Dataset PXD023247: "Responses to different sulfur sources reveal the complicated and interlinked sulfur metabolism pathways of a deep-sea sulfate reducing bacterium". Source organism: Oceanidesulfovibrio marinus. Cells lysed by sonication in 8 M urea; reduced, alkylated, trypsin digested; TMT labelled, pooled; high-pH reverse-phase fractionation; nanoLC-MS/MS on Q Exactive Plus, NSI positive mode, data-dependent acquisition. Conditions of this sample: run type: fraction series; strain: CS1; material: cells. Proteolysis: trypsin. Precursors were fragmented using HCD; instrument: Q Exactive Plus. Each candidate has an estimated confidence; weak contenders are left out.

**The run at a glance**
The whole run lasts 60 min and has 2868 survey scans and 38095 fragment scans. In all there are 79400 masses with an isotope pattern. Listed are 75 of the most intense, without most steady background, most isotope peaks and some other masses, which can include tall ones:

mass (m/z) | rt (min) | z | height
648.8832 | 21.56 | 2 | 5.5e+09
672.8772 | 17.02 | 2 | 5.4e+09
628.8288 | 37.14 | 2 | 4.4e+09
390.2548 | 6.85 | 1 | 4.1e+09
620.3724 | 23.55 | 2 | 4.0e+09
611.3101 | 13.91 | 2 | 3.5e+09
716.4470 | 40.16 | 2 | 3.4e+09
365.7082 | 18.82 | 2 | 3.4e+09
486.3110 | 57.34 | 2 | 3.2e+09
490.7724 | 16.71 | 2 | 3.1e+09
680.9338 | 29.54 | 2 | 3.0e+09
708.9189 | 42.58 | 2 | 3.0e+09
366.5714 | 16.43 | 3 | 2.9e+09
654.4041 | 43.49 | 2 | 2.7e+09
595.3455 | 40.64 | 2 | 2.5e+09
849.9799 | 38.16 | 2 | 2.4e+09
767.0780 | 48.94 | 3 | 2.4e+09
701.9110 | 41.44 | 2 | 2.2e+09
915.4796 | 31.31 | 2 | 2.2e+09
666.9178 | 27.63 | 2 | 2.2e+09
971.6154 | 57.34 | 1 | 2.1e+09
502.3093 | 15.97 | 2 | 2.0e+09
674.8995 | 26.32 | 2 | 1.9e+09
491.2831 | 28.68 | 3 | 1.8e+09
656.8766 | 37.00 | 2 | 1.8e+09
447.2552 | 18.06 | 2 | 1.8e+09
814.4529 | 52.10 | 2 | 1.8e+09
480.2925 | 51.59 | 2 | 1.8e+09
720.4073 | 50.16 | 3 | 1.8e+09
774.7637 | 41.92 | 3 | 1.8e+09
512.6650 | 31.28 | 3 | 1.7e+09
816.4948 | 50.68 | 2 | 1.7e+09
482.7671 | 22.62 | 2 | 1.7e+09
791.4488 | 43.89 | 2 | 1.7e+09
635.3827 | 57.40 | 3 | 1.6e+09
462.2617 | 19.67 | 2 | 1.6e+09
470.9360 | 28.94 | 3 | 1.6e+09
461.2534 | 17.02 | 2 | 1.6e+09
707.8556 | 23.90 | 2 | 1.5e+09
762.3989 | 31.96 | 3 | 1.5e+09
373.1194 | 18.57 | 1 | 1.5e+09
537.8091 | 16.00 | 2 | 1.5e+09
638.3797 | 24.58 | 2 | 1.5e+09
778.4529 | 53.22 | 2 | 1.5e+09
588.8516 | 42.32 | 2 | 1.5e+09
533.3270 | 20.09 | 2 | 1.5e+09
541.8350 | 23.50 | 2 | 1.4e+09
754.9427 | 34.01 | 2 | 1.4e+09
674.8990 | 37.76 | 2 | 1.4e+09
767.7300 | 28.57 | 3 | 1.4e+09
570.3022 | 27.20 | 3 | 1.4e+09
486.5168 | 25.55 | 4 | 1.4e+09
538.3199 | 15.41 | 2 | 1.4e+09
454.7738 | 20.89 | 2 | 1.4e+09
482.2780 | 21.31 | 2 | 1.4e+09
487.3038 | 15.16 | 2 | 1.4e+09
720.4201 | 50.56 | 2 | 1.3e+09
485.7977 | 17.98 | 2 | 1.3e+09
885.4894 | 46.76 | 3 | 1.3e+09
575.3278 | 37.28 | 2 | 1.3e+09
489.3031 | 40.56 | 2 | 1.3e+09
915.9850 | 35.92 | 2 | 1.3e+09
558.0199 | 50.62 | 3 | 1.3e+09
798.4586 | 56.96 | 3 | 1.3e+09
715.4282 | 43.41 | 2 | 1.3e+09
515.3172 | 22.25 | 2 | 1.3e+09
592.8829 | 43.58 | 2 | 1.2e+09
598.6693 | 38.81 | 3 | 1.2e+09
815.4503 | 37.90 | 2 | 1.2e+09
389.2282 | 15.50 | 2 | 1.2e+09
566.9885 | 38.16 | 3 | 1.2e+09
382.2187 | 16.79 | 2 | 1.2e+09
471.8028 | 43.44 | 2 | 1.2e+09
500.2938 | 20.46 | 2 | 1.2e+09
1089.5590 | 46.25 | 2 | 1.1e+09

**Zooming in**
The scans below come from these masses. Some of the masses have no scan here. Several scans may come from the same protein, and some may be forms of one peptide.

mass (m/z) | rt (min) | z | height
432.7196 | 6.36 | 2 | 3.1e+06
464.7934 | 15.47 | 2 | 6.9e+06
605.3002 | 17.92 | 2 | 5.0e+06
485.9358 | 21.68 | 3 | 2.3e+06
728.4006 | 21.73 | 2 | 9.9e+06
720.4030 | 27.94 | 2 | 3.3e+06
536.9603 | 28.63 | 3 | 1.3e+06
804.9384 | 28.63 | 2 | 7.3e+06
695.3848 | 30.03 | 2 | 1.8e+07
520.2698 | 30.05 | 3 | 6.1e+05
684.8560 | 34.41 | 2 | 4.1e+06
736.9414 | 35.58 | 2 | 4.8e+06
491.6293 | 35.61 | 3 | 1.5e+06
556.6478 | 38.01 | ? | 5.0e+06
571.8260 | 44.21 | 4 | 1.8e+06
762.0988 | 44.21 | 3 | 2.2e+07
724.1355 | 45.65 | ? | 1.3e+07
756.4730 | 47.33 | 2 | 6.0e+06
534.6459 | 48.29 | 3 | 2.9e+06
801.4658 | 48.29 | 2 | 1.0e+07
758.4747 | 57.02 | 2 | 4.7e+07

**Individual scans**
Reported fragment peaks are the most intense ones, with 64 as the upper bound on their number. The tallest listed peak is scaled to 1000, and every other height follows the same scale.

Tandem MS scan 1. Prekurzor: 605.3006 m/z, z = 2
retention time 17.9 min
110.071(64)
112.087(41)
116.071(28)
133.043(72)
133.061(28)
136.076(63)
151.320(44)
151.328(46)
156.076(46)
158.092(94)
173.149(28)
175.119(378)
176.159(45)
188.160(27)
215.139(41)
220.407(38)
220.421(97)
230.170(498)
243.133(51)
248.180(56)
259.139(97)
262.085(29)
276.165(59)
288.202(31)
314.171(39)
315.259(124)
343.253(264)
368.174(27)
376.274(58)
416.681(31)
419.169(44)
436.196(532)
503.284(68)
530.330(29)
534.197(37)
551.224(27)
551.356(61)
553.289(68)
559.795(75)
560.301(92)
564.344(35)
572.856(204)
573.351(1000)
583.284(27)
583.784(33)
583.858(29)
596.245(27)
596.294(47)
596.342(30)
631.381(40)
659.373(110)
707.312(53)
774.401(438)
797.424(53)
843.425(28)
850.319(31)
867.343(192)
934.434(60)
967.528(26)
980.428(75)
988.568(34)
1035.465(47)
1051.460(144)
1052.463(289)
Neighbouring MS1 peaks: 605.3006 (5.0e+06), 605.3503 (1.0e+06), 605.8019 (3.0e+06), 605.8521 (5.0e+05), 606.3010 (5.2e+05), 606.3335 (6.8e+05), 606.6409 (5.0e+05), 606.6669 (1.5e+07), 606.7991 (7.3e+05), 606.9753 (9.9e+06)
Call: (tmt)-IC(cam)GVDC(cam)TR
Certainty: firm
Protein: ABC transporter ATP-binding protein (DQK91_07955, A0A6P1ZH68)
What each peak is:
110.071(64) "?"
112.087(41) "R-NH3 immonium"
116.071(28) "?"
133.043(72) "C(cam) immonium"
133.061(28) "?"
136.076(63) "?"
151.320(44) "?"
151.328(46) "?"
156.076(46) "?"
158.092(94) "y1-NH3"
173.149(28) "?"
175.119(378) "y1"
176.159(45) "?"
188.160(27) "?"
215.139(41) "?"
220.407(38) "?"
220.421(97) "?"
230.170(498) "cleaved tag"
243.133(51) "?"
248.180(56) "?"
259.139(97) "y2-NH3"
262.085(29) "int C(cam)T"
276.165(59) "y2"
288.202(31) "?"
314.171(39) "?"
315.259(124) "a1"
343.253(264) "b1"
368.174(27) "?"
376.274(58) "?"
416.681(31) "?"
419.169(44) "y3-NH3"
436.196(532) "y3"
503.284(68) "b2"
530.330(29) "?"
534.197(37) "y4-NH3"
551.224(27) "y4"
551.356(61) "?"
553.289(68) "?"
559.795(75) "?"
560.301(92) "b3"
564.344(35) "?"
572.856(204) "?"
573.351(1000) "?"
583.284(27) "?"
583.784(33) "?"
583.858(29) "?"
596.245(27) "?"
596.294(47) "precursor-H2O^2"
596.342(30) "?"
631.381(40) "a4"
659.373(110) "b4"
707.312(53) "y6"
774.401(438) "b5"
797.424(53) "?"
843.425(28) "?"
850.319(31) "y7-NH3"
867.343(192) "y7"
934.434(60) "b6"
967.528(26) "?"
980.428(75) "?"
988.568(34) "?"
1035.465(47) "?"
1051.460(144) "?"
1052.463(289) "?"

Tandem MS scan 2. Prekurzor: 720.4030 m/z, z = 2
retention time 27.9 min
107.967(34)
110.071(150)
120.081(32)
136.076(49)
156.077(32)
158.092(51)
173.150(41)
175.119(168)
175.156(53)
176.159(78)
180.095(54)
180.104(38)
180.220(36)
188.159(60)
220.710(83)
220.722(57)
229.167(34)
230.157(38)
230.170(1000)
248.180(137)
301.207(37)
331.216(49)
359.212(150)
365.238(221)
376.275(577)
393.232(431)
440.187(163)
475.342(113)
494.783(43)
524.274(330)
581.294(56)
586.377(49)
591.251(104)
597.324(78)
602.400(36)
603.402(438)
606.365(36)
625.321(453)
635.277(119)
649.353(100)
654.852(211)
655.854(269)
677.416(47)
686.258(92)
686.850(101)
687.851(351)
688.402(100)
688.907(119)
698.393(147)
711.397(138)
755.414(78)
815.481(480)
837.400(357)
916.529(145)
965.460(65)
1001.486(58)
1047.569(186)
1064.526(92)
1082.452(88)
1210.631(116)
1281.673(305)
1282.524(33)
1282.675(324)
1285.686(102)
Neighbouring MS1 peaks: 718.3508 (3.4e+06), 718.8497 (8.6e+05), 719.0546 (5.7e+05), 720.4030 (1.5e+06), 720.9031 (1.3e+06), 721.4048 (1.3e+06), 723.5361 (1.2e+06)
Call: (tmt)-YMTPDQVK(tmt)
Certainty: firm
Protein: Rhodanese-like domain-containing protein (E8L03_12510, A0ABX6NGF0)
What each peak is:
107.967(34) "?"
110.071(150) "?"
120.081(32) "?"
136.076(49) "Y immonium"
156.077(32) "?"
158.092(51) "?"
173.150(41) "?"
175.119(168) "?"
175.156(53) "?"
176.159(78) "?"
180.095(54) "?"
180.104(38) "?"
180.220(36) "?"
188.159(60) "?"
220.710(83) "?"
220.722(57) "?"
229.167(34) "?"
230.157(38) "?"
230.170(1000) "cleaved tag"
248.180(137) "?"
301.207(37) "?"
331.216(49) "?"
359.212(150) "?"
365.238(221) "a1"
376.275(577) "y1"
393.232(431) "b1"
440.187(163) "?"
475.342(113) "y2"
494.783(43) "?"
524.274(330) "b2"
581.294(56) "?"
586.377(49) "y3-NH3"
591.251(104) "?"
597.324(78) "a3"
602.400(36) "?"
603.402(438) "y3"
606.365(36) "?"
625.321(453) "b3"
635.277(119) "?"
649.353(100) "?"
654.852(211) "?"
655.854(269) "?"
677.416(47) "?"
686.258(92) "?"
686.850(101) "?"
687.851(351) "?"
688.402(100) "?"
688.907(119) "?"
698.393(147) "?"
711.397(138) "precursor-H2O^2"
755.414(78) "?"
815.481(480) "y5"
837.400(357) "b5"
916.529(145) "y6"
965.460(65) "b6"
1001.486(58) "?"
1047.569(186) "y7"
1064.526(92) "b7"
1082.452(88) "?"
1210.631(116) "?"
1281.673(305) "?"
1282.524(33) "?"
1282.675(324) "?"
1285.686(102) "?"

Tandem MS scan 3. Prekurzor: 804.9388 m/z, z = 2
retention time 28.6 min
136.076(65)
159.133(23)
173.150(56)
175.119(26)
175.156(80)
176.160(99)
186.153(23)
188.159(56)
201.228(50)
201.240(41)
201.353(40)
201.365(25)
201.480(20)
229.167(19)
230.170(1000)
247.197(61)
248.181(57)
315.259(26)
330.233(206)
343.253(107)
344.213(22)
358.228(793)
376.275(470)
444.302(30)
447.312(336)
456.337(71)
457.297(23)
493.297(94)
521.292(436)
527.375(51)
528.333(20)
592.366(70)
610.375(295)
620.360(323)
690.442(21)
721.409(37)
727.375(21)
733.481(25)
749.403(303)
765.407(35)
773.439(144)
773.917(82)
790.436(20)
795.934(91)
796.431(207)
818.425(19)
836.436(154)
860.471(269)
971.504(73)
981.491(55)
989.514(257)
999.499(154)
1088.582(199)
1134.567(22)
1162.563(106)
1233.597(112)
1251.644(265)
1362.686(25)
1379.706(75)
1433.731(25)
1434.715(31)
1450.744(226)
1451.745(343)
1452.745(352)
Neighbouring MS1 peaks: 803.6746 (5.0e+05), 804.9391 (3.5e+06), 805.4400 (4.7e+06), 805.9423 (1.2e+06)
Call: (tmt)-QYVESYYAK(tmt)
Certainty: firm
Protein: Pantothenate synthetase (panC, A0ABX6NH73)
What each peak is:
136.076(65) "Y immonium"
159.133(23) "?"
173.150(56) "?"
175.119(26) "?"
175.156(80) "?"
176.160(99) "?"
186.153(23) "?"
188.159(56) "?"
201.228(50) "?"
201.240(41) "?"
201.353(40) "?"
201.365(25) "?"
201.480(20) "?"
229.167(19) "?"
230.170(1000) "cleaved tag"
247.197(61) "?"
248.181(57) "?"
315.259(26) "?"
330.233(206) "a1"
343.253(107) "?"
344.213(22) "?"
358.228(793) "b1"
376.275(470) "y1"
444.302(30) "?"
447.312(336) "y2"
456.337(71) "?"
457.297(23) "?"
493.297(94) "a2"
521.292(436) "b2"
527.375(51) "?"
528.333(20) "?"
592.366(70) "a3"
610.375(295) "y3"
620.360(323) "b3"
690.442(21) "?"
721.409(37) "a4"
727.375(21) "?"
733.481(25) "?"
749.403(303) "b4"
765.407(35) "?"
773.439(144) "y4"
773.917(82) "?"
790.436(20) "?"
795.934(91) "precursor-H2O^2"
796.431(207) "precursor-NH3^2"
818.425(19) "b5-H2O"
836.436(154) "b5"
860.471(269) "y5"
971.504(73) "y6-H2O"
981.491(55) "b6-H2O"
989.514(257) "y6"
999.499(154) "b6"
1088.582(199) "y7"
1134.567(22) "a7"
1162.563(106) "b7"
1233.597(112) "b8"
1251.644(265) "y8"
1362.686(25) "?"
1379.706(75) "?"
1433.731(25) "?"
1434.715(31) "?"
1450.744(226) "?"
1451.745(343) "?"
1452.745(352) "?"

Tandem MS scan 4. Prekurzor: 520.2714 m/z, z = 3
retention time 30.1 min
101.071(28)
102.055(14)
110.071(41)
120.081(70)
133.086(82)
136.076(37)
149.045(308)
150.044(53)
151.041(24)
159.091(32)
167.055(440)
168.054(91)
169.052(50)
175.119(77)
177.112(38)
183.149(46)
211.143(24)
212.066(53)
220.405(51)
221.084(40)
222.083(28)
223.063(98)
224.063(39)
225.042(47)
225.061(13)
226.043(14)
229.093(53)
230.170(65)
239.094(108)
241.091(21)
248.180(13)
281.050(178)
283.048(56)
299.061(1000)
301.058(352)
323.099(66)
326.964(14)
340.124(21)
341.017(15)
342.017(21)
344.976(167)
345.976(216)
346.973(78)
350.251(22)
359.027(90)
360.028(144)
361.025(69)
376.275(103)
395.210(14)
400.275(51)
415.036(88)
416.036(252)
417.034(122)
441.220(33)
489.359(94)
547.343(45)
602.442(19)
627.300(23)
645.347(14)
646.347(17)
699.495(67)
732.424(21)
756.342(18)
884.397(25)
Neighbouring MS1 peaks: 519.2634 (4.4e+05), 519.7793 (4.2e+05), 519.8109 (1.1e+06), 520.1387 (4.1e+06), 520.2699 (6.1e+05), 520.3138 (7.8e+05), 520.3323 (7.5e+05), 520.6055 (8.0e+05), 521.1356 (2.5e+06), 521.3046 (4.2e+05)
Call: (tmt)-GIFQGAEWHER
Certainty: good
Protein: NADH-quinone oxidoreductase subunit C (E8L03_14950, A0ABX6NKK3)
What each peak is:
101.071(28) "Q immonium"
102.055(14) "E immonium"
110.071(41) "H immonium"
120.081(70) "F immonium"
133.086(82) "?"
136.076(37) "?"
149.045(308) "?"
150.044(53) "?"
151.041(24) "?"
159.091(32) "W immonium"
167.055(440) "?"
168.054(91) "?"
169.052(50) "?"
175.119(77) "y1"
177.112(38) "?"
183.149(46) "?"
211.143(24) "?"
212.066(53) "?"
220.405(51) "?"
221.084(40) "?"
222.083(28) "?"
223.063(98) "?"
224.063(39) "?"
225.042(47) "?"
225.061(13) "?"
226.043(14) "?"
229.093(53) "?"
230.170(65) "cleaved tag"
239.094(108) "?"
241.091(21) "?"
248.180(13) "?"
281.050(178) "?"
283.048(56) "?"
299.061(1000) "?"
301.058(352) "?"
323.099(66) "?"
326.964(14) "?"
340.124(21) "?"
341.017(15) "?"
342.017(21) "?"
344.976(167) "?"
345.976(216) "?"
346.973(78) "?"
350.251(22) "?"
359.027(90) "?"
360.028(144) "?"
361.025(69) "?"
376.275(103) "?"
395.210(14) "?"
400.275(51) "b2"
415.036(88) "?"
416.036(252) "?"
417.034(122) "?"
441.220(33) "y3"
489.359(94) "?"
547.343(45) "b3"
602.442(19) "?"
627.300(23) "y4"
645.347(14) "?"
646.347(17) "?"
699.495(67) "?"
732.424(21) "b5"
756.342(18) "y5"
884.397(25) "y7"

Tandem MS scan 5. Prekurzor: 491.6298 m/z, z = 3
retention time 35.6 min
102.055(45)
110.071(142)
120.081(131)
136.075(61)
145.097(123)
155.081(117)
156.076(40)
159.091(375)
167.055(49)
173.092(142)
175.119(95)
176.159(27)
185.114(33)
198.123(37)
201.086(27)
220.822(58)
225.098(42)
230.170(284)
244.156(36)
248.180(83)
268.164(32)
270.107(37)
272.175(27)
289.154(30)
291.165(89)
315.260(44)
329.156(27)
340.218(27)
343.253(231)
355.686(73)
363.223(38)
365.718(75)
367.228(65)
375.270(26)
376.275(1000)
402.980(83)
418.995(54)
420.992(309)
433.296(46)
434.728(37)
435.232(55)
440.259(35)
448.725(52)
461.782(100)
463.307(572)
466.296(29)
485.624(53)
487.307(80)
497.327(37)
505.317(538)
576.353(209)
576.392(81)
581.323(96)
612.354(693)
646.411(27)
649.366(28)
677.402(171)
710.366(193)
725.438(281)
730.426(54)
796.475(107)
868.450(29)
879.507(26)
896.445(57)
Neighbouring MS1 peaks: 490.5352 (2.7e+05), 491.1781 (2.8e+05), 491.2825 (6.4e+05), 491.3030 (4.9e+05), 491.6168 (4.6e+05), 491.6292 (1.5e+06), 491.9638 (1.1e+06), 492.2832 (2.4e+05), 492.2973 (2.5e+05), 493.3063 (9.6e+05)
Call: (tmt)-LPGDLATAEK(tmt)
Certainty: firm
Protein: D,D-heptose 1,7-bisphosphate phosphatase (DQK91_05100, A0A6P1ZKB3)
What each peak is:
102.055(45) "E immonium"
110.071(142) "?"
120.081(131) "?"
136.075(61) "?"
145.097(123) "int AT-CO"
155.081(117) "int PG"
156.076(40) "?"
159.091(375) "?"
167.055(49) "?"
173.092(142) "int AT"
175.119(95) "?"
176.159(27) "?"
185.114(33) "?"
198.123(37) "?"
201.086(27) "int AE"
220.822(58) "?"
225.098(42) "?"
230.170(284) "cleaved tag"
244.156(36) "y2-H2O^2"
248.180(83) "?"
268.164(32) "?"
270.107(37) "int PGD"
272.175(27) "?"
289.154(30) "?"
291.165(89) "?"
315.260(44) "a1"
329.156(27) "?"
340.218(27) "?"
343.253(231) "b1"
355.686(73) "?"
363.223(38) "?"
365.718(75) "y5-H2O^2"
367.228(65) "?"
375.270(26) "?"
376.275(1000) "y1"
402.980(83) "?"
418.995(54) "?"
420.992(309) "?"
433.296(46) "?"
434.728(37) "?"
435.232(55) "?"
440.259(35) "?"
448.725(52) "?"
461.782(100) "?"
463.307(572) "?"
466.296(29) "?"
485.624(53) "precursor-H2O^3"
487.307(80) "y2-H2O"
497.327(37) "b3"
505.317(538) "y2"
576.353(209) "y3"
576.392(81) "?"
581.323(96) "?"
612.354(693) "b4"
646.411(27) "?"
649.366(28) "?"
677.402(171) "y4"
710.366(193) "?"
725.438(281) "b5"
730.426(54) "y5-H2O"
796.475(107) "b6"
868.450(29) "?"
879.507(26) "b7-H2O"
896.445(57) "?"

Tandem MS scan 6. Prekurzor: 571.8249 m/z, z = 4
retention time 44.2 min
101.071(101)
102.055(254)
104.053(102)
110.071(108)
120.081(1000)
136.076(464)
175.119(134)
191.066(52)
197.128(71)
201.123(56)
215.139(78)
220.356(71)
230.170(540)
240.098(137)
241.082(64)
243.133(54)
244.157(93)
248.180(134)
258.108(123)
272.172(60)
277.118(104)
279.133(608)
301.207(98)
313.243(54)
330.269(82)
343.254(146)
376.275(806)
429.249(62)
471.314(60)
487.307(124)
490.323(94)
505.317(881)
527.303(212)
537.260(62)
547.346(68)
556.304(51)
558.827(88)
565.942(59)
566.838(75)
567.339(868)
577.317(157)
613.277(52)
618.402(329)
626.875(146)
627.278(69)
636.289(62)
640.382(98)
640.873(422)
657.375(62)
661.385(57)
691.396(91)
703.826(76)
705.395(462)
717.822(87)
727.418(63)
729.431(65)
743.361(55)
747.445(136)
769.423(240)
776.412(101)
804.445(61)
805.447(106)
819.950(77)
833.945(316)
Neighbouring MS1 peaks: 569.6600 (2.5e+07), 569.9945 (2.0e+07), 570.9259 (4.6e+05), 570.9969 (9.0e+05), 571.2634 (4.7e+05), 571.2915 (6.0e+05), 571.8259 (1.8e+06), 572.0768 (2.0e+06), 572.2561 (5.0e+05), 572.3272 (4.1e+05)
Call: (tmt)-LFGNDK(tmt)FEQELEK(tmt)
Certainty: firm
Protein: Rhodanese-like domain-containing protein (DQK91_13555, A0A6P1ZDV7)
What each peak is:
101.071(101) "Q immonium"
102.055(254) "E immonium"
104.053(102) "?"
110.071(108) "?"
120.081(1000) "F immonium"
136.076(464) "?"
175.119(134) "?"
191.066(52) "?"
197.128(71) "?"
201.123(56) "?"
215.139(78) "int EL-CO"
220.356(71) "?"
230.170(540) "cleaved tag"
240.098(137) "int EQ-H2O"
241.082(64) "?"
243.133(54) "int EL"
244.157(93) "y2-H2O^2"
248.180(134) "?"
258.108(123) "int EQ"
272.172(60) "?"
277.118(104) "int FE"
279.133(608) "?"
301.207(98) "?"
313.243(54) "?"
330.269(82) "?"
343.254(146) "b1"
376.275(806) "y1"
429.249(62) "y5-H2O^2"
471.314(60) "?"
487.307(124) "y2-H2O"
490.323(94) "b2"
505.317(881) "y2"
527.303(212) "?"
537.260(62) "?"
547.346(68) "b3"
556.304(51) "?"
558.827(88) "b6-NH3^2"
565.942(59) "?"
566.838(75) "?"
567.339(868) "b6^2"
577.317(157) "?"
613.277(52) "?"
618.402(329) "y3"
626.875(146) "?"
627.278(69) "?"
636.289(62) "?"
640.382(98) "?"
640.873(422) "b7^2"
657.375(62) "?"
661.385(57) "b4"
691.396(91) "?"
703.826(76) "?"
705.395(462) "b8^2"
717.822(87) "?"
727.418(63) "?"
729.431(65) "y4-H2O"
743.361(55) "?"
747.445(136) "y4"
769.423(240) "b9^2"
776.412(101) "b5"
804.445(61) "?"
805.447(106) "?"
819.950(77) "?"
833.945(316) "b10^2"

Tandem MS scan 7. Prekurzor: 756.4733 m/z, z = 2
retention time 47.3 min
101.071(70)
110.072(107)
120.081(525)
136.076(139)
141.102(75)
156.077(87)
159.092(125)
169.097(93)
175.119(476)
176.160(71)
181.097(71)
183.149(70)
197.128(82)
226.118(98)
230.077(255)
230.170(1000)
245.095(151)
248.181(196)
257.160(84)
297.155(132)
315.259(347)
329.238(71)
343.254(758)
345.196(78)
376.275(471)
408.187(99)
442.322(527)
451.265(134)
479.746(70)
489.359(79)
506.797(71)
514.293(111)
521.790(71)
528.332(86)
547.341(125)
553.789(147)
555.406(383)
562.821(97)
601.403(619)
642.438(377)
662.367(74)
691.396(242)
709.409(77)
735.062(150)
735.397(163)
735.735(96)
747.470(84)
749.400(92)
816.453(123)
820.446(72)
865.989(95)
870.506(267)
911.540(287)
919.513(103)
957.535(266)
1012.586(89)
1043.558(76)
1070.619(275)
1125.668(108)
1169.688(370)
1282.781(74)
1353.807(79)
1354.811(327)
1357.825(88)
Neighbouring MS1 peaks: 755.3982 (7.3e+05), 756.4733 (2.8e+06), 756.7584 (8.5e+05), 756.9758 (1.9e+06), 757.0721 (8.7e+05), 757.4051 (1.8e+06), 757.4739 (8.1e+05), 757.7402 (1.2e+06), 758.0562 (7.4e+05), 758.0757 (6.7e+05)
Call: (tmt)-IVLSPGDTIIVR
Certainty: firm
Protein: Polysaccharide export protein (DQK91_20355, A0A6P1ZE79)
What each peak is:
101.071(70) "?"
110.072(107) "?"
120.081(525) "?"
136.076(139) "?"
141.102(75) "?"
156.077(87) "?"
159.092(125) "?"
169.097(93) "?"
175.119(476) "y1"
176.160(71) "?"
181.097(71) "?"
183.149(70) "?"
197.128(82) "?"
226.118(98) "?"
230.077(255) "?"
230.170(1000) "cleaved tag"
245.095(151) "?"
248.181(196) "?"
257.160(84) "y2-NH3"
297.155(132) "?"
315.259(347) "a1"
329.238(71) "?"
343.254(758) "b1"
345.196(78) "?"
376.275(471) "?"
408.187(99) "?"
442.322(527) "b2"
451.265(134) "?"
479.746(70) "?"
489.359(79) "?"
506.797(71) "?"
514.293(111) "?"
521.790(71) "?"
528.332(86) "?"
547.341(125) "?"
553.789(147) "?"
555.406(383) "b3"
562.821(97) "?"
601.403(619) "y5"
642.438(377) "b4"
662.367(74) "?"
691.396(242) "?"
709.409(77) "?"
735.062(150) "?"
735.397(163) "?"
735.735(96) "?"
747.470(84) "precursor-H2O^2"
749.400(92) "?"
816.453(123) "?"
820.446(72) "?"
865.989(95) "?"
870.506(267) "y8"
911.540(287) "b7"
919.513(103) "?"
957.535(266) "y9"
1012.586(89) "b8"
1043.558(76) "?"
1070.619(275) "y10"
1125.668(108) "b9"
1169.688(370) "y11"
1282.781(74) "?"
1353.807(79) "?"
1354.811(327) "?"
1357.825(88) "?"

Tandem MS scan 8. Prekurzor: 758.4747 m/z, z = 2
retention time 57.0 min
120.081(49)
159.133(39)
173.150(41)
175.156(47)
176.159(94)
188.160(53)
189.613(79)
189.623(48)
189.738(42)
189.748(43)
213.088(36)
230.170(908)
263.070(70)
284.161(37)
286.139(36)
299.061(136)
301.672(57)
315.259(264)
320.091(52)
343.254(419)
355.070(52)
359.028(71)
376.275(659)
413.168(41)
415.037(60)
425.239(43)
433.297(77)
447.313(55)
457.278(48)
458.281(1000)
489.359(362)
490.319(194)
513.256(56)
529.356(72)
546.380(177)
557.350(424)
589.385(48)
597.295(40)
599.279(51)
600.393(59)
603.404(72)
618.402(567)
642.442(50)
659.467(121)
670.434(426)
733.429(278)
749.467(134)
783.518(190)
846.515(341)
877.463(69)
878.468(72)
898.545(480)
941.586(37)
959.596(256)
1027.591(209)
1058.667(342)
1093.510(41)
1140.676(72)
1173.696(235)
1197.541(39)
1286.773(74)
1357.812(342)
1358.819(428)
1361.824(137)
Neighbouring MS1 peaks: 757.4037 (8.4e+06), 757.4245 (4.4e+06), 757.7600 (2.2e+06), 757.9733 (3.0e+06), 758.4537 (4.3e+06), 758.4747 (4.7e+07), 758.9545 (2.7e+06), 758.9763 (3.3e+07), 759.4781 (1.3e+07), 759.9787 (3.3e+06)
Call: (tmt)-IDVIIDELK(tmt)
Certainty: firm
Protein: Rhodanese-like domain-containing protein (E8L03_12510, A0ABX6NGF0)
What each peak is:
120.081(49) "?"
159.133(39) "?"
173.150(41) "?"
175.156(47) "?"
176.159(94) "?"
188.160(53) "?"
189.613(79) "?"
189.623(48) "?"
189.738(42) "?"
189.748(43) "?"
213.088(36) "?"
230.170(908) "cleaved tag"
263.070(70) "?"
284.161(37) "?"
286.139(36) "?"
299.061(136) "?"
301.672(57) "?"
315.259(264) "a1"
320.091(52) "?"
343.254(419) "b1"
355.070(52) "?"
359.028(71) "?"
376.275(659) "y1"
413.168(41) "?"
415.037(60) "?"
425.239(43) "?"
433.297(77) "?"
447.313(55) "?"
457.278(48) "?"
458.281(1000) "b2"
489.359(362) "y2"
490.319(194) "?"
513.256(56) "?"
529.356(72) "a3"
546.380(177) "?"
557.350(424) "b3"
589.385(48) "?"
597.295(40) "?"
599.279(51) "?"
600.393(59) "y3-H2O"
603.404(72) "?"
618.402(567) "y3"
642.442(50) "a4"
659.467(121) "?"
670.434(426) "b4"
733.429(278) "y4"
749.467(134) "precursor-H2O^2"
783.518(190) "b5"
846.515(341) "y5"
877.463(69) "?"
878.468(72) "?"
898.545(480) "b6"
941.586(37) "y6-H2O"
959.596(256) "y6"
1027.591(209) "b7"
1058.667(342) "y7"
1093.510(41) "?"
1140.676(72) "b8"
1173.696(235) "y8"
1197.541(39) "?"
1286.773(74) "?"
1357.812(342) "?"
1358.819(428) "?"
1361.824(137) "?"

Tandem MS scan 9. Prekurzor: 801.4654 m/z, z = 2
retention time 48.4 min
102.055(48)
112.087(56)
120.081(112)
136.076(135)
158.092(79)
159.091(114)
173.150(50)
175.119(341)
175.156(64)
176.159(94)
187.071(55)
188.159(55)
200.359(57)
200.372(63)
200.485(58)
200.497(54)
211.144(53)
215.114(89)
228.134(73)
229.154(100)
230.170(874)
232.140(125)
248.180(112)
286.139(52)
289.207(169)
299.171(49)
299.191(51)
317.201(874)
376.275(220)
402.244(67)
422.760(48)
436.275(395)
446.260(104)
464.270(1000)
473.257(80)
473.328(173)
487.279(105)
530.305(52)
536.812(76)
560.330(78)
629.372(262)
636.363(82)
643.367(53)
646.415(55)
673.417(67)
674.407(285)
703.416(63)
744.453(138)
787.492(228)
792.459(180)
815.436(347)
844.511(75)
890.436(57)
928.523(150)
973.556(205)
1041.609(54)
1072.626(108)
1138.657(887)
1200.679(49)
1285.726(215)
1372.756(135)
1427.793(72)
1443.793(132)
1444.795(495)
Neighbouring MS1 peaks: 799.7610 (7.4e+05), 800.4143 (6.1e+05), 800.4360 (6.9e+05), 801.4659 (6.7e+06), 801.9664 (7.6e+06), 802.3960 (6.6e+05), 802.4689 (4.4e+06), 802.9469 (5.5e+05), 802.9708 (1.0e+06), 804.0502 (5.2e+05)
Call: (tmt)-SFPLIGEVQAVGR
Certainty: firm
Protein: Polysaccharide export protein (DQK91_20355, A0A6P1ZE79)
What each peak is:
102.055(48) "E immonium"
112.087(56) "R-NH3 immonium"
120.081(112) "F immonium"
136.076(135) "?"
158.092(79) "y1-NH3"
159.091(114) "?"
173.150(50) "?"
175.119(341) "y1"
175.156(64) "?"
176.159(94) "?"
187.071(55) "int GE"
188.159(55) "?"
200.359(57) "?"
200.372(63) "?"
200.485(58) "?"
200.497(54) "?"
211.144(53) "int PL"
215.114(89) "y2-NH3"
228.134(73) "int VQ"
229.154(100) "?"
230.170(874) "cleaved tag"
232.140(125) "y2"
248.180(112) "?"
286.139(52) "int GEV"
289.207(169) "a1"
299.171(49) "int VQA"
299.191(51) "?"
317.201(874) "b1"
376.275(220) "?"
402.244(67) "y4"
422.760(48) "?"
436.275(395) "a2"
446.260(104) "b2-H2O"
464.270(1000) "b2"
473.257(80) "?"
473.328(173) "?"
487.279(105) "?"
530.305(52) "y5"
536.812(76) "?"
560.330(78) "?"
629.372(262) "y6"
636.363(82) "?"
643.367(53) "y12^2"
646.415(55) "a4"
673.417(67) "?"
674.407(285) "b4"
703.416(63) "?"
744.453(138) "?"
787.492(228) "b5"
792.459(180) "precursor-H2O^2"
815.436(347) "y8"
844.511(75) "b6"
890.436(57) "?"
928.523(150) "y9"
973.556(205) "b7"
1041.609(54) "y10"
1072.626(108) "b8"
1138.657(887) "y11"
1200.679(49) "b9"
1285.726(215) "y12"
1372.756(135) "?"
1427.793(72) "?"
1443.793(132) "?"
1444.795(495) "?"

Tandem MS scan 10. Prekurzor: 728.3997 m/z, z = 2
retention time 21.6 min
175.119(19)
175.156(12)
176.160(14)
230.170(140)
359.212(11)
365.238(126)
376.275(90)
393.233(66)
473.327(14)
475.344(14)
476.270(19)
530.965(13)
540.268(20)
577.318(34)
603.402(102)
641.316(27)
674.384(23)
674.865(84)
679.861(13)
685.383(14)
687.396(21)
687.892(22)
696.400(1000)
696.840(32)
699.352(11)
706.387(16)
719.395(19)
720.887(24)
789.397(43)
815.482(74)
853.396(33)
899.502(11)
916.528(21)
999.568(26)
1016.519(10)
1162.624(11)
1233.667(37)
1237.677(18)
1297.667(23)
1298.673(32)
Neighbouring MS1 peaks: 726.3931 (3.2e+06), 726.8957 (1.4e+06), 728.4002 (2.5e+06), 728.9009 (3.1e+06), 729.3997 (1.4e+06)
Compared with scan 2, this peptide measures about 15.99 Da heavier. Shared peaks include that scan's b1, y1, y2, y3, y5 and y6. Moved by the same mass: that scan's b2 to 540.268, b3 to 641.316, b5 to 853.396.
Call: (tmt)-YM(ox)TPDQVK(tmt)
Certainty: firm
Protein: Rhodanese-like domain-containing protein (E8L03_12510, A0ABX6NGF0)
What each peak is:
175.119(19) "?"
175.156(12) "?"
176.160(14) "?"
230.170(140) "cleaved tag"
359.212(11) "?"
365.238(126) "a1"
376.275(90) "y1"
393.233(66) "b1"
473.327(14) "?"
475.344(14) "y2"
476.270(19) "b2-CH4SO"
530.965(13) "?"
540.268(20) "b2"
577.318(34) "b3-CH4SO"
603.402(102) "y3"
641.316(27) "b3"
674.384(23) "?"
674.865(84) "?"
679.861(13) "?"
685.383(14) "?"
687.396(21) "?"
687.892(22) "?"
696.400(1000) "precursor-CH4SO^2"
696.840(32) "?"
699.352(11) "?"
706.387(16) "?"
719.395(19) "precursor-H2O^2"
720.887(24) "?"
789.397(43) "b5-CH4SO"
815.482(74) "y5"
853.396(33) "b5"
899.502(11) "y6-NH3"
916.528(21) "y6"
999.568(26) "y7-CH4SO"
1016.519(10) "b7-CH4SO"
1162.624(11) "?"
1233.667(37) "?"
1237.677(18) "?"
1297.667(23) "?"
1298.673(32) "?"

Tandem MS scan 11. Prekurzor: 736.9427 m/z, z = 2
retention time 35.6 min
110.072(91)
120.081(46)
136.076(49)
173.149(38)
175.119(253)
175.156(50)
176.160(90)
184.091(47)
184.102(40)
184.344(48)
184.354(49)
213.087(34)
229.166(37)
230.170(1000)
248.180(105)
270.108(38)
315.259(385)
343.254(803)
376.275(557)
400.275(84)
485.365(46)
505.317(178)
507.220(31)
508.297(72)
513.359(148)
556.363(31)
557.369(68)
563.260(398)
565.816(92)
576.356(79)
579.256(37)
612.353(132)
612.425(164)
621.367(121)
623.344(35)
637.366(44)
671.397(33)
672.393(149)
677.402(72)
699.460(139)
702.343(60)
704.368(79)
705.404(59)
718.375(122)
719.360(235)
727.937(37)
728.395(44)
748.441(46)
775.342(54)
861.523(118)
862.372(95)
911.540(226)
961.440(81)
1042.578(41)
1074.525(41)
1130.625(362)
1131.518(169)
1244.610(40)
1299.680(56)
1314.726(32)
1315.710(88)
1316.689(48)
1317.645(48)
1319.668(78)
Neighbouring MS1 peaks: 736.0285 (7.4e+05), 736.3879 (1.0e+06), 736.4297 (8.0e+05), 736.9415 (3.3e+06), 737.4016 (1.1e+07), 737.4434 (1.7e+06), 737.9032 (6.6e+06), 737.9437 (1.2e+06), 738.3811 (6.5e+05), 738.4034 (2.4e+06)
The same neutral mass as scan 5, at another charge and at about the same time. The peaks in common include scan 5's b1, b4, y1, y2, y3 and y4.
Call: (tmt)-LPGDLATAEK(tmt)
Certainty: firm
Protein: D,D-heptose 1,7-bisphosphate phosphatase (DQK91_05100, A0A6P1ZKB3)
What each peak is:
110.072(91) "?"
120.081(46) "?"
136.076(49) "?"
173.149(38) "?"
175.119(253) "?"
175.156(50) "?"
176.160(90) "?"
184.091(47) "?"
184.102(40) "?"
184.344(48) "?"
184.354(49) "?"
213.087(34) "?"
229.166(37) "?"
230.170(1000) "cleaved tag"
248.180(105) "?"
270.108(38) "int PGD"
315.259(385) "a1"
343.254(803) "b1"
376.275(557) "y1"
400.275(84) "?"
485.365(46) "?"
505.317(178) "y2"
507.220(31) "?"
508.297(72) "?"
513.359(148) "?"
556.363(31) "?"
557.369(68) "?"
563.260(398) "?"
565.816(92) "y9^2"
576.356(79) "y3"
579.256(37) "?"
612.353(132) "b4"
612.425(164) "?"
621.367(121) "?"
623.344(35) "?"
637.366(44) "?"
671.397(33) "?"
672.393(149) "?"
677.402(72) "y4"
699.460(139) "?"
702.343(60) "?"
704.368(79) "?"
705.404(59) "?"
718.375(122) "?"
719.360(235) "?"
727.937(37) "precursor-H2O^2"
728.395(44) "?"
748.441(46) "y5"
775.342(54) "?"
861.523(118) "y6"
862.372(95) "?"
911.540(226) "?"
961.440(81) "?"
1042.578(41) "?"
1074.525(41) "?"
1130.625(362) "y9"
1131.518(169) "?"
1244.610(40) "?"
1299.680(56) "?"
1314.726(32) "?"
1315.710(88) "?"
1316.689(48) "?"
1317.645(48) "?"
1319.668(78) "?"
Further peaks fit a co-eluting peptide: (tmt)-IGLVSPDMQER (2+, m/z 737.40): y1 175.119, b2 400.275, b3 513.359, y4 563.260, b4 612.425, b5 699.460, y6 775.342, y7 862.372, b7 911.540, y8 961.440, b8 1042.578, y9 1074.525, b10 1299.680

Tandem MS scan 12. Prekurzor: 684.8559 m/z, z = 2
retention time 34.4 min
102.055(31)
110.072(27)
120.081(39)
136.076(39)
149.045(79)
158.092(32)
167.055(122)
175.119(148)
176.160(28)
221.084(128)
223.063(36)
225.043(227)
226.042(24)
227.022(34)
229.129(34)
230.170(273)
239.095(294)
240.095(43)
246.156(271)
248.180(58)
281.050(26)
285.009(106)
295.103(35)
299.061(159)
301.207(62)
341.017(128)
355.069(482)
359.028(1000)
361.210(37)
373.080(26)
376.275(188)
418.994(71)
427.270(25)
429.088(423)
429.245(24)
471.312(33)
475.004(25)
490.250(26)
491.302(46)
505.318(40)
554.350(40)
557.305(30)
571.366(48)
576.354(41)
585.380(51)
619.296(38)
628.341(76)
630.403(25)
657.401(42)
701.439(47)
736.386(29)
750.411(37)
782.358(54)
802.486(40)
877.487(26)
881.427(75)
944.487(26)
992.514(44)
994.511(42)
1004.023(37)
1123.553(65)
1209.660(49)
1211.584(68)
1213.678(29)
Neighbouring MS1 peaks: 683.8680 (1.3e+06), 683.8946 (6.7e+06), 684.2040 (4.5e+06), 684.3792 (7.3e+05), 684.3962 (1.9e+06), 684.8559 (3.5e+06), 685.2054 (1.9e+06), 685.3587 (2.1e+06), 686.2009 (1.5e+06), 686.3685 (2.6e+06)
Call: (tmt)-MEEYVLEAR
Certainty: good
Protein: Polysaccharide export protein (DQK91_20355, A0A6P1ZE79)
What each peak is:
102.055(31) "E immonium"
110.072(27) "?"
120.081(39) "?"
136.076(39) "Y immonium"
149.045(79) "?"
158.092(32) "y1-NH3"
167.055(122) "?"
175.119(148) "y1"
176.160(28) "?"
221.084(128) "?"
223.063(36) "?"
225.043(227) "?"
226.042(24) "?"
227.022(34) "?"
229.129(34) "y2-NH3"
230.170(273) "cleaved tag"
239.095(294) "?"
240.095(43) "?"
246.156(271) "y2"
248.180(58) "?"
281.050(26) "?"
285.009(106) "?"
295.103(35) "?"
299.061(159) "?"
301.207(62) "?"
341.017(128) "?"
355.069(482) "?"
359.028(1000) "?"
361.210(37) "b1"
373.080(26) "?"
376.275(188) "?"
418.994(71) "?"
427.270(25) "?"
429.088(423) "?"
429.245(24) "?"
471.312(33) "?"
475.004(25) "?"
490.250(26) "b2"
491.302(46) "?"
505.318(40) "?"
554.350(40) "?"
557.305(30) "?"
571.366(48) "?"
576.354(41) "?"
585.380(51) "?"
619.296(38) "b3"
628.341(76) "?"
630.403(25) "?"
657.401(42) "?"
701.439(47) "?"
736.386(29) "?"
750.411(37) "y6"
782.358(54) "b4"
802.486(40) "?"
877.487(26) "?"
881.427(75) "b5"
944.487(26) "?"
992.514(44) "?"
994.511(42) "b6"
1004.023(37) "?"
1123.553(65) "b7"
1209.660(49) "?"
1211.584(68) "?"
1213.678(29) "?"

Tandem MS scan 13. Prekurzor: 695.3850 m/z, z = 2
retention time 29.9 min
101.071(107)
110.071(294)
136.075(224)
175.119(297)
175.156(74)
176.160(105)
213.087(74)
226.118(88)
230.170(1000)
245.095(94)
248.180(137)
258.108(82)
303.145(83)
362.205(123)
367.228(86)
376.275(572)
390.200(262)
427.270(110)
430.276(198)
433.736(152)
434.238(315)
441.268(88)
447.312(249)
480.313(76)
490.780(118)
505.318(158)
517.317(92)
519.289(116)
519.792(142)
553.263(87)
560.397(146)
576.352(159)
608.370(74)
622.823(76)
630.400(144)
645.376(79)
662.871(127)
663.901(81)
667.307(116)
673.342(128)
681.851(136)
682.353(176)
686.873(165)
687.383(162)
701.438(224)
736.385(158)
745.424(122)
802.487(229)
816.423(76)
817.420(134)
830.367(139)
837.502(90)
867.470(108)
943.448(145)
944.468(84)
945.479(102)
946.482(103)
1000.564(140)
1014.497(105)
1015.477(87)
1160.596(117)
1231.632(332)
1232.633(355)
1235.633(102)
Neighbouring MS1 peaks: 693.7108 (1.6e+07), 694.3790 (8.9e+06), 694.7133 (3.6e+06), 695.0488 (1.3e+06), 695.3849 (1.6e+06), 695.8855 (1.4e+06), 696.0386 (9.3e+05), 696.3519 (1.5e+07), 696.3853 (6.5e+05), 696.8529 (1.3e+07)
Call: (tmt)-C(cam)YNYLAK(tmt)
Certainty: firm
Protein: Rhodanese-like domain-containing protein (E8L03_12510, A0ABX6NGF0)
What each peak is:
101.071(107) "?"
110.071(294) "?"
136.075(224) "Y immonium"
175.119(297) "?"
175.156(74) "?"
176.160(105) "?"
213.087(74) "?"
226.118(88) "?"
230.170(1000) "cleaved tag"
245.095(94) "?"
248.180(137) "?"
258.108(82) "?"
303.145(83) "?"
362.205(123) "a1"
367.228(86) "?"
376.275(572) "y1"
390.200(262) "b1"
427.270(110) "?"
430.276(198) "?"
433.736(152) "?"
434.238(315) "?"
441.268(88) "?"
447.312(249) "y2"
480.313(76) "?"
490.780(118) "?"
505.318(158) "?"
517.317(92) "?"
519.289(116) "?"
519.792(142) "?"
553.263(87) "b2"
560.397(146) "y3"
576.352(159) "?"
608.370(74) "?"
622.823(76) "?"
630.400(144) "?"
645.376(79) "?"
662.871(127) "?"
663.901(81) "?"
667.307(116) "b3"
673.342(128) "?"
681.851(136) "?"
682.353(176) "?"
686.873(165) "precursor-NH3^2"
687.383(162) "?"
701.438(224) "?"
736.385(158) "?"
745.424(122) "?"
802.487(229) "?"
816.423(76) "?"
817.420(134) "?"
830.367(139) "b4"
837.502(90) "y5"
867.470(108) "?"
943.448(145) "b5"
944.468(84) "?"
945.479(102) "?"
946.482(103) "?"
1000.564(140) "y6"
1014.497(105) "b6"
1015.477(87) "?"
1160.596(117) "?"
1231.632(332) "?"
1232.633(355) "?"
1235.633(102) "?"

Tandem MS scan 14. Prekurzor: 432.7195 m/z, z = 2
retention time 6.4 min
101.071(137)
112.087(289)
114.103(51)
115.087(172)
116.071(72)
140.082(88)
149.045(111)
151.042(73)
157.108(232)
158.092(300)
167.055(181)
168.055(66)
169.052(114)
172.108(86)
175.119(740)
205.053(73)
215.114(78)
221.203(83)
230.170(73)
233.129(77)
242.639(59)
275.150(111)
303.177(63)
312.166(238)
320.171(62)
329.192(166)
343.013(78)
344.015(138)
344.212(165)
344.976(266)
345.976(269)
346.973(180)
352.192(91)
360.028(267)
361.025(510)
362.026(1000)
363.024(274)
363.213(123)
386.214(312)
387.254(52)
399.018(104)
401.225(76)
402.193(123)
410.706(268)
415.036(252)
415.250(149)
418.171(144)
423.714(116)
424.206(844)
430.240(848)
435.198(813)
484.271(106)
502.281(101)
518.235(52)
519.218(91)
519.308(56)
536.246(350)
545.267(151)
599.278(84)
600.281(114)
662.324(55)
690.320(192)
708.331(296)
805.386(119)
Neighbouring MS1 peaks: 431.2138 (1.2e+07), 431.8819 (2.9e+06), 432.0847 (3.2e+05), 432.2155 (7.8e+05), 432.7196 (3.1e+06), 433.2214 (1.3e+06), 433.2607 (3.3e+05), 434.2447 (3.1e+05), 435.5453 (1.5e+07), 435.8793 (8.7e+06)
Call: RYDTPGR
Certainty: firm
Protein: NADH-quinone oxidoreductase subunit C (E8L03_14950, A0ABX6NKK3)
What each peak is:
101.071(137) "?"
112.087(289) "R-NH3 immonium"
114.103(51) "?"
115.087(172) "?"
116.071(72) "?"
140.082(88) "?"
149.045(111) "?"
151.042(73) "?"
157.108(232) "y1-H2O"
158.092(300) "y1-NH3"
167.055(181) "?"
168.055(66) "?"
169.052(114) "?"
172.108(86) "?"
175.119(740) "y1"
205.053(73) "?"
215.114(78) "y2-NH3"
221.203(83) "?"
230.170(73) "?"
233.129(77) "?"
242.639(59) "?"
275.150(111) "?"
303.177(63) "?"
312.166(238) "y3-NH3"
320.171(62) "b2"
329.192(166) "y3"
343.013(78) "?"
344.015(138) "?"
344.212(165) "?"
344.976(266) "?"
345.976(269) "?"
346.973(180) "?"
352.192(91) "?"
360.028(267) "?"
361.025(510) "?"
362.026(1000) "?"
363.024(274) "?"
363.213(123) "?"
386.214(312) "?"
387.254(52) "?"
399.018(104) "?"
401.225(76) "?"
402.193(123) "?"
410.706(268) "?"
415.036(252) "?"
415.250(149) "?"
418.171(144) "b3-NH3"
423.714(116) "precursor-H2O^2"
424.206(844) "precursor-NH3^2"
430.240(848) "y4"
435.198(813) "b3"
484.271(106) "?"
502.281(101) "?"
518.235(52) "b4-H2O"
519.218(91) "b4-NH3"
519.308(56) "?"
536.246(350) "b4"
545.267(151) "y5"
599.278(84) "?"
600.281(114) "?"
662.324(55) "a6"
690.320(192) "b6"
708.331(296) "y6"
805.386(119) "?"

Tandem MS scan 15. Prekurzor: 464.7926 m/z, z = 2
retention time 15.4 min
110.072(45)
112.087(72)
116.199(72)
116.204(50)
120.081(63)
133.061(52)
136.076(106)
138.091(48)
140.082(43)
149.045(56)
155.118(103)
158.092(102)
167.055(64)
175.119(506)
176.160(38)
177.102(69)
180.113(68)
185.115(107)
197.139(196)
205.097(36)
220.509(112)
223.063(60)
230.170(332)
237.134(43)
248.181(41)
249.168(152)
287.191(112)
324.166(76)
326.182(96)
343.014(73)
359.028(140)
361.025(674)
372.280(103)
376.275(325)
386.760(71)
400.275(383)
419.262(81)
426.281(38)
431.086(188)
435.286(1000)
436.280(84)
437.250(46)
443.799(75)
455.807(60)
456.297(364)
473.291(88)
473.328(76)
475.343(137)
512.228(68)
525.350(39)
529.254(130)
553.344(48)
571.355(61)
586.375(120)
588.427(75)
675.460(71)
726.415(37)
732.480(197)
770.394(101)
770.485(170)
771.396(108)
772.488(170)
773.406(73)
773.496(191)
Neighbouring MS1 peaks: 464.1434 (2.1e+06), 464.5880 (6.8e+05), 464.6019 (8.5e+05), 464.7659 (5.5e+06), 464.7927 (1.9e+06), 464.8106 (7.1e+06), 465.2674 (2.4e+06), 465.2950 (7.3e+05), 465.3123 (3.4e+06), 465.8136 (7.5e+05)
Call: (tmt)-TAAIPAR
Certainty: good
Protein: Orotidine 5'-phosphate decarboxylase (pyrF, A0ABX6NIA8)
What each peak is:
110.072(45) "?"
112.087(72) "R-NH3 immonium"
116.199(72) "?"
116.204(50) "?"
120.081(63) "?"
133.061(52) "?"
136.076(106) "?"
138.091(48) "?"
140.082(43) "?"
149.045(56) "?"
155.118(103) "?"
158.092(102) "y1-NH3"
167.055(64) "?"
175.119(506) "y1"
176.160(38) "?"
177.102(69) "?"
180.113(68) "?"
185.115(107) "?"
197.139(196) "?"
205.097(36) "?"
220.509(112) "?"
223.063(60) "?"
230.170(332) "cleaved tag"
237.134(43) "?"
248.181(41) "?"
249.168(152) "?"
287.191(112) "?"
324.166(76) "?"
326.182(96) "y3-NH3"
343.014(73) "?"
359.028(140) "?"
361.025(674) "?"
372.280(103) "?"
376.275(325) "?"
386.760(71) "?"
400.275(383) "?"
419.262(81) "?"
426.281(38) "?"
431.086(188) "?"
435.286(1000) "?"
436.280(84) "?"
437.250(46) "?"
443.799(75) "?"
455.807(60) "?"
456.297(364) "y4"
473.291(88) "b3"
473.328(76) "?"
475.343(137) "?"
512.228(68) "?"
525.350(39) "?"
529.254(130) "?"
553.344(48) "?"
571.355(61) "?"
586.375(120) "b4"
588.427(75) "?"
675.460(71) "?"
726.415(37) "?"
732.480(197) "?"
770.394(101) "?"
770.485(170) "?"
771.396(108) "?"
772.488(170) "?"
773.406(73) "?"
773.496(191) "?"

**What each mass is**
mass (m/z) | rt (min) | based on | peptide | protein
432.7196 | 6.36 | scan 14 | RYDTPGR | NADH-quinone oxidoreductase subunit C (A0ABX6NKK3)
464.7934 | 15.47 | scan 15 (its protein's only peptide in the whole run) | (tmt)-TAAIPAR | pyrF (rests on one peptide)
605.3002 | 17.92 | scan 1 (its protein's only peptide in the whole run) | (tmt)-IC(cam)GVDC(cam)TR | ABC transporter ATP-binding protein (A0A6P1ZH68) (rests on one peptide)
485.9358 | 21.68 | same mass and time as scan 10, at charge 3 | (tmt)-YM(ox)TPDQVK(tmt) | Rhodanese-like domain-containing protein (A0ABX6NGF0)
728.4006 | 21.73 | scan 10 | (tmt)-YM(ox)TPDQVK(tmt) | Rhodanese-like domain-containing protein (A0ABX6NGF0)
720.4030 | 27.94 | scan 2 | (tmt)-YMTPDQVK(tmt) | Rhodanese-like domain-containing protein (A0ABX6NGF0)
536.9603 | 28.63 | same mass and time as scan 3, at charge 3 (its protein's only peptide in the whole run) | (tmt)-QYVESYYAK(tmt) | panC (rests on one peptide)
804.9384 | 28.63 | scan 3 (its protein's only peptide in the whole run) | (tmt)-QYVESYYAK(tmt) | panC (rests on one peptide)
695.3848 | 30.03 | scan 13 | (tmt)-C(cam)YNYLAK(tmt) | Rhodanese-like domain-containing protein (A0ABX6NGF0)
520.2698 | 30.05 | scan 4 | (tmt)-GIFQGAEWHER | NADH-quinone oxidoreductase subunit C (A0ABX6NKK3)
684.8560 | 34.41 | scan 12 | (tmt)-MEEYVLEAR | Polysaccharide export protein (A0A6P1ZE79)
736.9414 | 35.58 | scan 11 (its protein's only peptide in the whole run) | (tmt)-LPGDLATAEK(tmt) | D,D-heptose 1,7-bisphosphate phosphatase (A0A6P1ZKB3) (rests on one peptide)
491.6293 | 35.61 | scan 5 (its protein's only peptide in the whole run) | (tmt)-LPGDLATAEK(tmt) | D,D-heptose 1,7-bisphosphate phosphatase (A0A6P1ZKB3) (rests on one peptide)
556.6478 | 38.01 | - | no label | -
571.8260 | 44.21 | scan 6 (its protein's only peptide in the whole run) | (tmt)-LFGNDK(tmt)FEQELEK(tmt) | Rhodanese-like domain-containing protein (A0A6P1ZDV7) (rests on one peptide)
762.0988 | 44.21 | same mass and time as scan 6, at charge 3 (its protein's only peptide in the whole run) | (tmt)-LFGNDK(tmt)FEQELEK(tmt) | Rhodanese-like domain-containing protein (A0A6P1ZDV7) (rests on one peptide)
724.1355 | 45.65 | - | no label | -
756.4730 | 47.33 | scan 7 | (tmt)-IVLSPGDTIIVR | Polysaccharide export protein (A0A6P1ZE79)
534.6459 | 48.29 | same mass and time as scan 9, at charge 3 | (tmt)-SFPLIGEVQAVGR | Polysaccharide export protein (A0A6P1ZE79)
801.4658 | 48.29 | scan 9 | (tmt)-SFPLIGEVQAVGR | Polysaccharide export protein (A0A6P1ZE79)
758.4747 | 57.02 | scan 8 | (tmt)-IDVIIDELK(tmt) | Rhodanese-like domain-containing protein (A0ABX6NGF0)

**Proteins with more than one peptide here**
- Scans 2, 8, 10 and 13: 3 peptides of Rhodanese-like domain-containing protein (E8L03_12510, A0ABX6NGF0). These scans cover residues 31-38, 83-91 and 111-117 of its 144 residues.
- Scans 4 and 14: 2 peptides of NADH-quinone oxidoreductase subunit C (E8L03_14950, A0ABX6NKK3). These scans cover residues 123-129 and 148-158 of its 265 residues.
- Scans 7, 9 and 12: 3 peptides of Polysaccharide export protein (DQK91_20355, A0A6P1ZE79). These scans cover residues 73-85, 98-106 and 187-198 of its 198 residues.